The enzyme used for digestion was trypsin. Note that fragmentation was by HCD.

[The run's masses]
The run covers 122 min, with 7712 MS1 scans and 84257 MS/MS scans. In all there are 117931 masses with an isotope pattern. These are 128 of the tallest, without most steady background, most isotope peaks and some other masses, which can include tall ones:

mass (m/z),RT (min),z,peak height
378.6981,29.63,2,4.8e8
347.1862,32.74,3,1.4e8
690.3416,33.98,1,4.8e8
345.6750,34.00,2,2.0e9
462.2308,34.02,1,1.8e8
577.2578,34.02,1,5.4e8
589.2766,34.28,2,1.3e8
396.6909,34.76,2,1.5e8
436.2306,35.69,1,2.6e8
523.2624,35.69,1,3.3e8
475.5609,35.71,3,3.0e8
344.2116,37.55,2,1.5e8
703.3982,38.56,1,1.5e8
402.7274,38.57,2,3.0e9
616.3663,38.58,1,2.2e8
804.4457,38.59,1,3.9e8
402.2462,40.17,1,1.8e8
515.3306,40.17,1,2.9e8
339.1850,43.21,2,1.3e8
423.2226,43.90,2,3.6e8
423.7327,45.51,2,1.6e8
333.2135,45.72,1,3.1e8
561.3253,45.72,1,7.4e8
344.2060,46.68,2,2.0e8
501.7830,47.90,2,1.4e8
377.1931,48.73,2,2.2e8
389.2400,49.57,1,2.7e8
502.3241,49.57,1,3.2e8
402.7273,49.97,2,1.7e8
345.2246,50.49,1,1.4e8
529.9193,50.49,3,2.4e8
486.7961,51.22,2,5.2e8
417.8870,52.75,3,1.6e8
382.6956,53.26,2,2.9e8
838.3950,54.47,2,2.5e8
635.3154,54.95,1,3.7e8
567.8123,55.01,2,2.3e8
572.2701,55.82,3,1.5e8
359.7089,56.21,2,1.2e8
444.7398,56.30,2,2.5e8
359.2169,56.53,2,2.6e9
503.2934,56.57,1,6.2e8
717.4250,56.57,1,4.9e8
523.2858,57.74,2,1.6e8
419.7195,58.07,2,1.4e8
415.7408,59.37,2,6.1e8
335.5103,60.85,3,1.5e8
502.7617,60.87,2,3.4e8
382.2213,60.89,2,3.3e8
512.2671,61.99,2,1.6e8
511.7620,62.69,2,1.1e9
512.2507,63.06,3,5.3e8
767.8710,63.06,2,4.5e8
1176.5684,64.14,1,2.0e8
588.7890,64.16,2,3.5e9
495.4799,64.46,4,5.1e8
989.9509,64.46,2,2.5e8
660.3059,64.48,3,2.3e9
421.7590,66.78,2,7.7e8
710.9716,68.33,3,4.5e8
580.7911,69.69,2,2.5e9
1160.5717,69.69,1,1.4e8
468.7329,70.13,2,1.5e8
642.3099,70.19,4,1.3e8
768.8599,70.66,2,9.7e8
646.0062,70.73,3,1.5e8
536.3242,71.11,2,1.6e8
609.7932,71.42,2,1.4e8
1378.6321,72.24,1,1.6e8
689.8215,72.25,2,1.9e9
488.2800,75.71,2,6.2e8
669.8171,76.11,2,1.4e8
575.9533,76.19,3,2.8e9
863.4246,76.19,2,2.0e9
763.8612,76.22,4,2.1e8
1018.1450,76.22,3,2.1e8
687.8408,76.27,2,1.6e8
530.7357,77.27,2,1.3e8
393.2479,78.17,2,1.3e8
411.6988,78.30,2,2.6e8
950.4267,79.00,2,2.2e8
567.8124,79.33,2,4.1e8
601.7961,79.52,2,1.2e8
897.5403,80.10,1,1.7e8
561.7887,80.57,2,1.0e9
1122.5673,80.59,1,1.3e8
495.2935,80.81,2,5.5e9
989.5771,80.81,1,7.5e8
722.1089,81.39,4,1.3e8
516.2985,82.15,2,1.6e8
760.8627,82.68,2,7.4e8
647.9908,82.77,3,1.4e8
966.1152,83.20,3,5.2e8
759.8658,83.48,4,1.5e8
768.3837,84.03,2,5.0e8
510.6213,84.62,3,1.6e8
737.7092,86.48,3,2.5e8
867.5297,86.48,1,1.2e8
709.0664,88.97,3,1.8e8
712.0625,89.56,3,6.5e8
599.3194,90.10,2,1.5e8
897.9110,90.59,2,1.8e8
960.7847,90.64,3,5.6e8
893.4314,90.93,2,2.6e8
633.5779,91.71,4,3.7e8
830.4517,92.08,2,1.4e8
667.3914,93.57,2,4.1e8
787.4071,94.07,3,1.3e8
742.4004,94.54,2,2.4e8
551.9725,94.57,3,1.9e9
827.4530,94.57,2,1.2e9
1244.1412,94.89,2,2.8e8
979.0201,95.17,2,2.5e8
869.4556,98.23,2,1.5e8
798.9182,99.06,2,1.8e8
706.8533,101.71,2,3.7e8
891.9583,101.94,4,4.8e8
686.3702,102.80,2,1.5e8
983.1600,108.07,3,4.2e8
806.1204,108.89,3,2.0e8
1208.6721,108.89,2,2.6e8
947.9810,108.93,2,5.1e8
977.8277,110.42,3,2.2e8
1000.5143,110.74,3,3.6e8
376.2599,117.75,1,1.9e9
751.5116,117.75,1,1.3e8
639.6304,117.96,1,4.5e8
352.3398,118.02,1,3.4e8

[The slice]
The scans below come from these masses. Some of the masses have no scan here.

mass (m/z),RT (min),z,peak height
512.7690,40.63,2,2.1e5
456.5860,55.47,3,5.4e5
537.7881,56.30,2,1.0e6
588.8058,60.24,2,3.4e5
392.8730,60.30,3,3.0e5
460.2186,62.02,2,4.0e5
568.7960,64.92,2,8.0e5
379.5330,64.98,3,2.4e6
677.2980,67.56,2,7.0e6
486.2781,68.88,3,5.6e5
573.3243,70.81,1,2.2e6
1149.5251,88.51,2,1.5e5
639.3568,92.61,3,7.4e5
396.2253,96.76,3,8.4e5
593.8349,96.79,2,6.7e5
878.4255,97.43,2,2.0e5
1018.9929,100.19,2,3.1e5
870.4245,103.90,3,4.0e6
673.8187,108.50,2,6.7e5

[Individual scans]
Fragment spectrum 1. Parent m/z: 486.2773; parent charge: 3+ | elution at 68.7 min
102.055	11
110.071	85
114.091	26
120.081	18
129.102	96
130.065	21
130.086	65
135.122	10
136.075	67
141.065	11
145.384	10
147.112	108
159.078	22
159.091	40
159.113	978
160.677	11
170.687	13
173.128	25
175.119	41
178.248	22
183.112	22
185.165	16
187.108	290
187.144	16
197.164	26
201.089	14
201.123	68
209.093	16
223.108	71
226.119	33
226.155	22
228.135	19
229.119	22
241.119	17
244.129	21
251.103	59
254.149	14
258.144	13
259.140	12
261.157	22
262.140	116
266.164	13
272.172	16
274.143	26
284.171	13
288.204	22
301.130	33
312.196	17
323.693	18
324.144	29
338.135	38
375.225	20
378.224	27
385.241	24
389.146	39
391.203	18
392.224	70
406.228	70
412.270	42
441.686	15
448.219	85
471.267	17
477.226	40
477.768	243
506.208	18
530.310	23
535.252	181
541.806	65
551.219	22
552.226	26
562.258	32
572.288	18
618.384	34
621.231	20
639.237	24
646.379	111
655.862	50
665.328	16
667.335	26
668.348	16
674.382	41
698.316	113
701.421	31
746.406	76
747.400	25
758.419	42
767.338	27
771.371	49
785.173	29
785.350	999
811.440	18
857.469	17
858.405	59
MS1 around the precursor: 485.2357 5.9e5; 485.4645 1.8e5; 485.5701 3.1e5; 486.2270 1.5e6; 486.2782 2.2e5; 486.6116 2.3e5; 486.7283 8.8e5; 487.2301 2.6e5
Annotation: 147.112 is y1 | 262.140 is y2 | 375.225 is y3 | 674.382 is y5 | 811.440 is y6 | 406.228 is y6 2+ | 412.270 is b4 | 646.379 is b6 | 323.693 is b6 2+ | 392.224 is b7 2+ | 541.806 is b9 2+ | 655.862 is b11 2+ | 129.102 is y1-H2O | 130.086 is y1-NH3 | 244.129 is y2-H2O | 618.384 is a6 | 110.071 is immonium H | 159.091 is immonium W
Interpretation: RLAAPHHWLLDK
Probability correct: 99%

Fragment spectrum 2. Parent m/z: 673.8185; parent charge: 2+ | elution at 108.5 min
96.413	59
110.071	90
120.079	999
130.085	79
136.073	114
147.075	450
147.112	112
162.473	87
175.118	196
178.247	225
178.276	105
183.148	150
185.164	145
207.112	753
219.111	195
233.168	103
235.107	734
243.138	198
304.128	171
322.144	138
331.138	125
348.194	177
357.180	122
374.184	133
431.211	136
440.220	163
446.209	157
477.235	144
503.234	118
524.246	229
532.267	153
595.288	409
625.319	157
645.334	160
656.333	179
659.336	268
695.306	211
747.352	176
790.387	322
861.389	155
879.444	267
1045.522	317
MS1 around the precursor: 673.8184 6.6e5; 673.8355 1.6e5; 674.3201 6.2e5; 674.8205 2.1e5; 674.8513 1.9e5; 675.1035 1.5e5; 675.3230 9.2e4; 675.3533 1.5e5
Annotation: 147.075 is y2 | 235.107 is b2 | 348.194 is b3 | 477.235 is b4 | 695.306 is b6 | 879.444 is b8 | 790.387 is b7-H2O | 207.112 is a2 | 219.111 is internal-FA | 120.079 is immonium F
Interpretation: SFIEMSLASSFAG
Probability correct: 99%

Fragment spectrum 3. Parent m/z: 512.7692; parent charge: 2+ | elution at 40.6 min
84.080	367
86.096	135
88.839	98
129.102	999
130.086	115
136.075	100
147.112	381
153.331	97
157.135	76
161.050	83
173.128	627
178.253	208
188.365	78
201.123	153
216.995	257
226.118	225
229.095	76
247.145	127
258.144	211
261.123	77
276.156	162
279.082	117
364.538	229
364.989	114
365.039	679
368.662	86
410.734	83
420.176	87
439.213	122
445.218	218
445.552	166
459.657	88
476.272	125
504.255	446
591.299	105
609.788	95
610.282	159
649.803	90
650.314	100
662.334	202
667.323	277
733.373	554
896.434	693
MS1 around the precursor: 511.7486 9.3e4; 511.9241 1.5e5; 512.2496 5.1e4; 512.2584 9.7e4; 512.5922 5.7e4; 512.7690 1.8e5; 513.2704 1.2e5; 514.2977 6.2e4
Annotation: 147.112 is y1 | 276.156 is y2 | 476.272 is y4 | 591.299 is y5 | 662.334 is y6 | 733.373 is y7 | 896.434 is y8 | 650.314 is b6 | 129.102 is y1-H2O | 130.086 is y1-NH3 | 258.144 is y2-H2O | 504.255 is prec-NH3 2+ | 84.080 is immonium K-NH3 | 136.075 is immonium Y
Interpretation: KYAADTVEK
Probability correct: 99%

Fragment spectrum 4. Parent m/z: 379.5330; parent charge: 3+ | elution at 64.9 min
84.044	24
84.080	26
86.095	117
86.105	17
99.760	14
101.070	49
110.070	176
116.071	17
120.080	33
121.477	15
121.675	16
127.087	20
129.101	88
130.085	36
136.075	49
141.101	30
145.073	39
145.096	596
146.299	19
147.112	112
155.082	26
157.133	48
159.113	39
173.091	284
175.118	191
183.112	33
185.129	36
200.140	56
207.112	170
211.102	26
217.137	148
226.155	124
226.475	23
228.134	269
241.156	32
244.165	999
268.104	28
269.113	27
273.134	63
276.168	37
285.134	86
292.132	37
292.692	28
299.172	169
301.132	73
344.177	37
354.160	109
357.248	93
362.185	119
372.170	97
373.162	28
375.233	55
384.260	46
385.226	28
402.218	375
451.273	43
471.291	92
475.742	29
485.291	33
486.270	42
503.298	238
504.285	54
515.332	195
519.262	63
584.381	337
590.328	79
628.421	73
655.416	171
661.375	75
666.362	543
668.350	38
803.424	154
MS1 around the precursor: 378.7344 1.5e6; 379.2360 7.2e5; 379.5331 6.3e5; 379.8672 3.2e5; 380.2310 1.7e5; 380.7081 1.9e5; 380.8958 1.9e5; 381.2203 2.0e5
Annotation: 175.118 is y1 | 276.168 is y2 | 375.233 is y3 | 503.298 is y4 | 666.362 is y5 | 803.424 is y6 | 402.218 is y6 2+ | 475.742 is y7 2+ | 519.262 is y8 2+ | 485.291 is y4-H2O | 486.270 is y4-NH3 | 373.162 is b6-NH3 2+ | 159.113 is a2 | 354.160 is internal-SFH-H2O | 372.170 is internal-SFH | 84.044 is immonium Q-NH3 | 101.070 is immonium Q | 110.070 is immonium H | 120.080 is immonium F | 136.075 is immonium Y
Interpretation: VSFHYQVTR
Probability correct: 99%

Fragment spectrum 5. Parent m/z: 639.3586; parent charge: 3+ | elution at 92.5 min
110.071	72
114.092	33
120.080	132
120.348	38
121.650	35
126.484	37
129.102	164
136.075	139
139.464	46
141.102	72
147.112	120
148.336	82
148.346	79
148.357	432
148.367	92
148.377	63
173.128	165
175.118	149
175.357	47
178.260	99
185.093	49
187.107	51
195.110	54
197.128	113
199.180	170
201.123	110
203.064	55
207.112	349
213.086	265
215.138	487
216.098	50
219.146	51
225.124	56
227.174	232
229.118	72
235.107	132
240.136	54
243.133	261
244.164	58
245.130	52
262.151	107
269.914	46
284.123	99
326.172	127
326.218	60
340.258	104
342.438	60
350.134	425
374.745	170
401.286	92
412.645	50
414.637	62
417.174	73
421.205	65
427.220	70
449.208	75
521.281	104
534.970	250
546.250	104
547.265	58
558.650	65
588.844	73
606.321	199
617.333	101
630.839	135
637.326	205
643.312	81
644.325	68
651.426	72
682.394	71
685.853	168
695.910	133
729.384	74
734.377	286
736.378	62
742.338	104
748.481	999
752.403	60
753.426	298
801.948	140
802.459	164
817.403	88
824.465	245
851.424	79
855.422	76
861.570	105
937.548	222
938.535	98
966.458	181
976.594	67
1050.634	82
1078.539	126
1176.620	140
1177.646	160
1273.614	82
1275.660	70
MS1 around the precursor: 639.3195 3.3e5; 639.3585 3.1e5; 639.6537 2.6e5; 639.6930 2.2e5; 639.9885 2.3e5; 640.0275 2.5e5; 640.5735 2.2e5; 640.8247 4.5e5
Annotation: 175.118 is y1 | 401.286 is y3 | 651.426 is y5 | 326.218 is y5 2+ | 748.481 is y6 | 374.745 is y6 2+ | 861.570 is y7 | 588.844 is y10 2+ | 695.910 is y12 2+ | 753.426 is y13 2+ | 801.948 is y14 2+ | 534.970 is y14 3+ | 558.650 is y15 3+ | 243.133 is b2 | 225.124 is b2-H2O | 215.138 is a2 | 284.123 is internal-APD | 326.172 is internal-PDL | 340.258 is internal-IIL | 417.174 is internal-TSNN | 427.220 is internal-PDLT | 110.071 is immonium H
Interpretation: EIAPDLTSNNIPHIILR
Probability correct: 99%

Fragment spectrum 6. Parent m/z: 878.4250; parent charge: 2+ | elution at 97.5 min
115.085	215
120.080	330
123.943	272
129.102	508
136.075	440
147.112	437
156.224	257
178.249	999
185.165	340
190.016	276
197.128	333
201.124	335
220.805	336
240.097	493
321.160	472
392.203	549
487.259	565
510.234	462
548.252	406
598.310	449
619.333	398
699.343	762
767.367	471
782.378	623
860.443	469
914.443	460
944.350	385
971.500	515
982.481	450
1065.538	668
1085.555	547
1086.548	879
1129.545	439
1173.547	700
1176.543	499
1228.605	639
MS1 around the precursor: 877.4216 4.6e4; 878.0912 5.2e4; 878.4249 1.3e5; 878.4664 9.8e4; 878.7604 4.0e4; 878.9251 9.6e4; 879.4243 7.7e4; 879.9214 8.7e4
Annotation: 147.112 is y1 | 321.160 is y2 | 392.203 is y3 | 619.333 is y5 | 782.378 is y6 | 1129.545 is y9 | 1228.605 is y10 | 129.102 is y1-H2O | 1065.538 is y9-CH4SO | 240.097 is b2-H2O | 510.234 is b5-H2O | 136.075 is immonium Y
Interpretation: EQGNVVM[+15.9949]SLYNLAC[+71.0371]K
Probability correct: 90%

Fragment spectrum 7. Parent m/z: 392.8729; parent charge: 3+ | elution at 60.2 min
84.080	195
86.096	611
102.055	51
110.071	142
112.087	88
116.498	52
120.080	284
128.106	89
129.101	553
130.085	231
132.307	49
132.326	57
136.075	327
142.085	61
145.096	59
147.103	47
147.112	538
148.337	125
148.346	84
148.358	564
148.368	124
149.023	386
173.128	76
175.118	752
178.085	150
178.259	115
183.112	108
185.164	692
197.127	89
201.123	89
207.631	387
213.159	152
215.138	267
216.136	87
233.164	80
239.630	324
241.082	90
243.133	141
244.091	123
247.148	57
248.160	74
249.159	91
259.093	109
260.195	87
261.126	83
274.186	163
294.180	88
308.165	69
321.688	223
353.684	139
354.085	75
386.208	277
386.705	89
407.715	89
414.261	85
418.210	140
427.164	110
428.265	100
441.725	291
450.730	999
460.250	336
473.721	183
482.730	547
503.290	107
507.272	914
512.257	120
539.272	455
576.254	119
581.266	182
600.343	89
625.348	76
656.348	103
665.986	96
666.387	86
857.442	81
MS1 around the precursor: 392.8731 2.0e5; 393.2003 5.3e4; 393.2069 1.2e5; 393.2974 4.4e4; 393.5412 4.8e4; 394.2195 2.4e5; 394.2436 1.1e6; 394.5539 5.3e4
Annotation: 175.118 is y1 | 239.630 is y3 2+ | 353.684 is y5 2+ | 418.210 is y6 2+ | 482.730 is y7 2+ | 539.272 is y8 2+ | 213.159 is b2 | 207.631 is y3-CH4SO 2+ | 576.254 is y4-NH3 | 321.688 is y5-CH4SO 2+ | 386.208 is y6-CH4SO 2+ | 450.730 is y7-CH4SO 2+ | 473.721 is y7-H2O 2+ | 507.272 is y8-CH4SO 2+ | 185.164 is a2 | 86.096 is immonium L/I | 102.055 is immonium E | 112.087 is immonium R-NH3
Interpretation: VLEELDM[+15.9949]RR
Probability correct: 99%

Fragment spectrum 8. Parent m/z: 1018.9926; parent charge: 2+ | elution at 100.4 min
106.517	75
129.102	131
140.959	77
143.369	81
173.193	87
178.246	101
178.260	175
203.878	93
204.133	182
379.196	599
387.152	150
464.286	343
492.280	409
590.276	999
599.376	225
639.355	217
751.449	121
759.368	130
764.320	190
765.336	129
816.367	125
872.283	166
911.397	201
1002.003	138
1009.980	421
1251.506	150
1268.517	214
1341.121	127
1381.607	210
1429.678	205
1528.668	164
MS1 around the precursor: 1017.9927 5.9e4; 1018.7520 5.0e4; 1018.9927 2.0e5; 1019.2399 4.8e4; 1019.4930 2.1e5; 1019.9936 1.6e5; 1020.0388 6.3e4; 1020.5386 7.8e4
Annotation: 204.133 is y2 | 590.276 is y6 | 764.320 is y7 | 911.397 is y8 | 1268.517 is y11 | 1381.607 is y12 | 1528.668 is y13 | 129.102 is y1-H2O | 379.196 is b4-NH3 | 492.280 is b5-NH3 | 751.449 is b7-H2O | 1429.678 is b12-H2O | 1009.980 is prec-H2O 2+ | 387.152 is internal-PSSD
Interpretation: QPLGLFINNEFC[+71.0371]PSSDGK
Probability correct: 90%

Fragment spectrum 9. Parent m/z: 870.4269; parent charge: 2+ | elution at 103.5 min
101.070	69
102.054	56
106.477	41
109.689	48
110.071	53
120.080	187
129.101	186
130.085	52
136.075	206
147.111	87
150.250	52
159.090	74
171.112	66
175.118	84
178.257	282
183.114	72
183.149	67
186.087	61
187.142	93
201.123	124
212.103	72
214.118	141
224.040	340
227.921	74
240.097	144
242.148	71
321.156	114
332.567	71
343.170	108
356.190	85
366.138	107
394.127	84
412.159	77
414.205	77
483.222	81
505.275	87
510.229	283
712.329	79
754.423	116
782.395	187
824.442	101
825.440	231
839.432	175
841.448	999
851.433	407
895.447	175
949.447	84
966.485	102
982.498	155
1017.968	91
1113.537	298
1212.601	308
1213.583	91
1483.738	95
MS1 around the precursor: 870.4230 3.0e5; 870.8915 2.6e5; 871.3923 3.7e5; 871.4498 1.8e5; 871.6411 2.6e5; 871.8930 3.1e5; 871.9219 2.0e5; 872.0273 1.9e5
Against scan 6, the neutral mass is about 16.00 Da lighter. The peaks in common include that scan's y1 and y2. Shifted by that mass: scan 6's y9 to 1113.537, y10 to 1212.601.
Annotation: 147.111 is y1 | 321.156 is y2 | 505.275 is y4 | 982.498 is y8 | 1113.537 is y9 | 1212.601 is y10 | 129.101 is y1-H2O | 130.085 is y1-NH3 | 240.097 is b2-H2O | 510.229 is b5-H2O | 102.054 is a1 | 101.070 is immonium Q | 136.075 is immonium Y
Interpretation: EQGNVVMSLYNLAC[+71.0371]K
Probability correct: 90%

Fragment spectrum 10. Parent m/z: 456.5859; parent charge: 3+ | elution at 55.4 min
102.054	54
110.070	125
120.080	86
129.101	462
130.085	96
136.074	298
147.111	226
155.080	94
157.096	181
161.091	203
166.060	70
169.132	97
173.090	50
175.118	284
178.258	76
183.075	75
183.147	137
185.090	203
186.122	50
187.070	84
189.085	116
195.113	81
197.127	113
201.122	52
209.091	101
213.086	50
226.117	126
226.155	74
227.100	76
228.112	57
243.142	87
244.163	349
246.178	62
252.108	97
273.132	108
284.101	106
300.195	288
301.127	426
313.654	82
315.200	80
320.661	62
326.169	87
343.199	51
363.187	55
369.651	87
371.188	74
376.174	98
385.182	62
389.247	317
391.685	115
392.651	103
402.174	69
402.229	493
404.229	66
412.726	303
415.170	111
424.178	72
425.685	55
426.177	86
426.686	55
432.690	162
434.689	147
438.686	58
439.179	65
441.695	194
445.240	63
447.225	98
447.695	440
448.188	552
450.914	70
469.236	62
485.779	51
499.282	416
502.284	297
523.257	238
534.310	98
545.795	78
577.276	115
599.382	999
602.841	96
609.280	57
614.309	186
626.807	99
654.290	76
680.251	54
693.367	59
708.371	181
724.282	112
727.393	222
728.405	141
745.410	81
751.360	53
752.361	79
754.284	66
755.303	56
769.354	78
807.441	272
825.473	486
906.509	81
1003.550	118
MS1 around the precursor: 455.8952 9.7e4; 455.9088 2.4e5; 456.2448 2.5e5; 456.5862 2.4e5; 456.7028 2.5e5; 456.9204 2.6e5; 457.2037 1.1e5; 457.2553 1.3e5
Annotation: 175.118 is y1 | 389.247 is y3 | 599.382 is y5 | 300.195 is y5 2+ | 825.473 is y7 | 534.310 is y9 2+ | 602.841 is y10 2+ | 301.127 is b2 | 415.170 is b3 | 320.661 is b5 2+ | 769.354 is b6 | 385.182 is b6 2+ | 186.122 is y3-H2O 2+ | 376.174 is b6-H2O 2+ | 273.132 is a2 | 469.236 is internal-NKPE | 102.054 is immonium E | 110.070 is immonium H | 136.074 is immonium Y
Interpretation: YHNKPEPLTLR
Probability correct: 99%
Probably mixed in: SPLDPSAPK/2 at m/z 456.24, with 147.111 is y1 | 185.090 is b2 | 244.163 is y2 | 315.200 is y3 | 402.229 is y4 | 499.282 is y5 | 614.309 is y6 | 727.393 is y7

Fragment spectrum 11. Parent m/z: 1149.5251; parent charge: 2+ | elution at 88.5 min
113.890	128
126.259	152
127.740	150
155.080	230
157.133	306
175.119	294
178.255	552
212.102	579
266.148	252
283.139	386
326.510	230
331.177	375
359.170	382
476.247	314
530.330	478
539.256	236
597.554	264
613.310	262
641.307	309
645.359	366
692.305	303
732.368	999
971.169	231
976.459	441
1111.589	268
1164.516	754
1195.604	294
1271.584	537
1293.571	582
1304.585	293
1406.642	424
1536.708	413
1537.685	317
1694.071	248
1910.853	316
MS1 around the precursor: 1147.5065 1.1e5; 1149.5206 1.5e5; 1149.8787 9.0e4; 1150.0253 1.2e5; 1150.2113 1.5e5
Annotation: 175.119 is y1 | 530.330 is y4 | 645.359 is y5 | 976.459 is y8 | 1164.516 is y10 | 1293.571 is y11 | 1406.642 is y12 | 1304.585 is b11-H2O
Interpretation: FIQNC[+71.0371]SQIEGMSEDDIELR
Probability correct: 90%

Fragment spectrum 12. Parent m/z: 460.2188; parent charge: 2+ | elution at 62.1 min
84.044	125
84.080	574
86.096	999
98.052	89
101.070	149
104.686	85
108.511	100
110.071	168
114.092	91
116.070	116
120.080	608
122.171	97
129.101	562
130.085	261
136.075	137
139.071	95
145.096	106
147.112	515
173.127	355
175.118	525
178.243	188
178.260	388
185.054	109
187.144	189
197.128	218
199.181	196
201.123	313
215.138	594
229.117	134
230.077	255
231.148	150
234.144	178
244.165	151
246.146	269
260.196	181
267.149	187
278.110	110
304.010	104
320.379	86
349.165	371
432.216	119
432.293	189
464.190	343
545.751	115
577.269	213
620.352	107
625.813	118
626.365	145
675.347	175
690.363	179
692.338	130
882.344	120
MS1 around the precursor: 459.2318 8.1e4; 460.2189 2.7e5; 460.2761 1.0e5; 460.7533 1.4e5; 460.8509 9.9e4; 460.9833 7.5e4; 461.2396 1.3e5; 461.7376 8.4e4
Annotation: 175.118 is y1 | 349.165 is y2 | 464.190 is y3 | 577.269 is y4 | 690.363 is y5 | 230.077 is b2 | 86.096 is immonium L/I
Interpretation: NDLIDC[+71.0371]R
Probability correct: 90%

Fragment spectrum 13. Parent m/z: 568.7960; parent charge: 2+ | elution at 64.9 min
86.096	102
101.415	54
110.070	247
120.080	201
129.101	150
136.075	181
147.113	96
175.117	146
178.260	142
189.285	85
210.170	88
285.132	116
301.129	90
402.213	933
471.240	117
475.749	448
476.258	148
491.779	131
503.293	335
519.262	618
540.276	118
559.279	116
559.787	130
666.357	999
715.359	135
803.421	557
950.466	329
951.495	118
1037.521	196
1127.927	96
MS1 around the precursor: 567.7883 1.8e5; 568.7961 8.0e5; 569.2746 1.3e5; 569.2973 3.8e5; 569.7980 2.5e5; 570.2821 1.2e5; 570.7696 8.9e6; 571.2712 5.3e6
The same neutral mass as scan 4, at another charge and at about the same time. Shared peaks include that scan's y1, y4, y5, y6, y6 2+, y7 2+ and y8 2+.
Annotation: 175.117 is y1 | 503.293 is y4 | 666.357 is y5 | 803.421 is y6 | 402.213 is y6 2+ | 950.466 is y7 | 475.749 is y7 2+ | 1037.521 is y8 | 519.262 is y8 2+ | 471.240 is b4 | 559.787 is prec-H2O 2+ | 301.129 is internal-HY | 110.070 is immonium H | 120.080 is immonium F | 136.075 is immonium Y
Interpretation: VSFHYQVTR
Probability correct: 99%

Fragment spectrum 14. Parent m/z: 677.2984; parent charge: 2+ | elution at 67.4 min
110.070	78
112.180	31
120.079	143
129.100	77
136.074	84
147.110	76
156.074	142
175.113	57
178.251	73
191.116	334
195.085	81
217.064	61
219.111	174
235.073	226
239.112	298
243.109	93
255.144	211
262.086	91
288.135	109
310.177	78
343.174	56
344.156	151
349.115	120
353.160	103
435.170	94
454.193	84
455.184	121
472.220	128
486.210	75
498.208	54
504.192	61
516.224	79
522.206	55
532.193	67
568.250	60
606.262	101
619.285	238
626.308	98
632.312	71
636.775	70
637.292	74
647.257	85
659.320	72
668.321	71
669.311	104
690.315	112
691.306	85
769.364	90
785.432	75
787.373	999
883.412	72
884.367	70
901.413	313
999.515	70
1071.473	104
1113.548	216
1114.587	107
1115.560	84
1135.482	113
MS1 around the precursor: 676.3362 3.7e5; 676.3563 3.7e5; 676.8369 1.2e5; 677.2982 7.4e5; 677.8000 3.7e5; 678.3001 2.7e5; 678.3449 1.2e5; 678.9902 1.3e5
Annotation: 156.074 is y1 | 243.109 is y2 | 344.156 is y3 | 472.220 is y4 | 619.285 is y5 | 690.315 is y6 | 787.373 is y7 | 901.413 is y8 | 1135.482 is y10 | 568.250 is y10 2+ | 219.111 is b2 | 455.184 is y4-NH3 | 769.364 is y7-H2O | 883.412 is y8-H2O | 516.224 is y9-NH3 2+ | 288.135 is b3-H2O | 435.170 is b4-H2O | 647.257 is b6-NH3 | 191.116 is a2 | 217.064 is internal-SM[+15.9949]-H2O | 235.073 is internal-SM[+15.9949] | 262.086 is internal-M[+15.9949]N | 349.115 is internal-SM[+15.9949]N | 110.070 is immonium H | 120.079 is immonium F
Interpretation: AFSM[+15.9949]NPAFQTSH
Probability correct: 99%

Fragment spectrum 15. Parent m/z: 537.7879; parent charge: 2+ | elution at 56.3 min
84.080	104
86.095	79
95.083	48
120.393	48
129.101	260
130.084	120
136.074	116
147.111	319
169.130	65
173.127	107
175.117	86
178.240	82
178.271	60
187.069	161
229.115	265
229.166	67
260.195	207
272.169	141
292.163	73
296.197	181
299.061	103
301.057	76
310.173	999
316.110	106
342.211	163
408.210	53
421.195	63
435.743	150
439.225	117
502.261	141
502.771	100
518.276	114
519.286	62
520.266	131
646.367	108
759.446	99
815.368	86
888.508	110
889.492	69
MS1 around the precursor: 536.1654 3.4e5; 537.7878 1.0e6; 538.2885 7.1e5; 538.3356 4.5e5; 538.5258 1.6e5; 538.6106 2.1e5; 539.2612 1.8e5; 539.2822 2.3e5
Annotation: 147.111 is y1 | 260.195 is y2 | 518.276 is y4 | 646.367 is y5 | 759.446 is y6 | 502.261 is y8 2+ | 187.069 is b2 | 316.110 is b3 | 815.368 is b7 | 129.101 is y1-H2O | 130.084 is y1-NH3 | 435.743 is y7-H2O 2+ | 84.080 is immonium K-NH3 | 86.095 is immonium L/I
Interpretation: ADELKEELK
Probability correct: 99%

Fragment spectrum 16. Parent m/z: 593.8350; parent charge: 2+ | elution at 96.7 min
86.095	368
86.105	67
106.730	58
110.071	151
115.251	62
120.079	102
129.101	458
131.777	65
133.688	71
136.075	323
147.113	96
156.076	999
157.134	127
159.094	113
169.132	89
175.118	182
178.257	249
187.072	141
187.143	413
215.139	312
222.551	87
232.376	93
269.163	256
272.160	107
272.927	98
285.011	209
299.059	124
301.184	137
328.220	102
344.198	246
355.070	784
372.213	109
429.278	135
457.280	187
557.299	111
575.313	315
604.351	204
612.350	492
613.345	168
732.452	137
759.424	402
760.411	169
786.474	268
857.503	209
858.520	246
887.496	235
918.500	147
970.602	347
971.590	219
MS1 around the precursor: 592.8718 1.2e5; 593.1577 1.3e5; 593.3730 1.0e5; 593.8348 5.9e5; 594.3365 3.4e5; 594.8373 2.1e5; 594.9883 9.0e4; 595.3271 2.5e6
Annotation: 156.076 is y1 | 269.163 is y2 | 612.350 is y5 | 759.424 is y6 | 887.496 is y7 | 187.072 is b2 | 575.313 is b5 | 918.500 is b8 | 557.299 is b5-H2O | 272.160 is a3 | 344.198 is internal-FPV | 457.280 is internal-PVFI | 86.095 is immonium L/I | 110.071 is immonium H | 120.079 is immonium F
Interpretation: DAIKFPVFIH
Probability correct: 99%

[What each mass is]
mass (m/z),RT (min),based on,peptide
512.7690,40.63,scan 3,KYAADTVEK
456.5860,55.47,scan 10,YHNKPEPLTLR
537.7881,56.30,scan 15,ADELKEELK
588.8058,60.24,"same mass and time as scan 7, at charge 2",VLEELDM[+15.9949]RR
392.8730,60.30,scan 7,VLEELDM[+15.9949]RR
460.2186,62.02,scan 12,NDLIDC[+71.0371]R
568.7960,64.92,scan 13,VSFHYQVTR
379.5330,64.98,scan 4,VSFHYQVTR
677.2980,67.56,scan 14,AFSM[+15.9949]NPAFQTSH
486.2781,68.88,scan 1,RLAAPHHWLLDK
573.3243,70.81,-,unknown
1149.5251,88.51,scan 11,FIQNC[+71.0371]SQIEGMSEDDIELR
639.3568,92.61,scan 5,EIAPDLTSNNIPHIILR
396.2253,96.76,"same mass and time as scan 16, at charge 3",DAIKFPVFIH
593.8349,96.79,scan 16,DAIKFPVFIH
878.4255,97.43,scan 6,EQGNVVM[+15.9949]SLYNLAC[+71.0371]K
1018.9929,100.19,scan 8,QPLGLFINNEFC[+71.0371]PSSDGK
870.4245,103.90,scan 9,EQGNVVMSLYNLAC[+71.0371]K
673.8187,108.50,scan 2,SFIEMSLASSFAG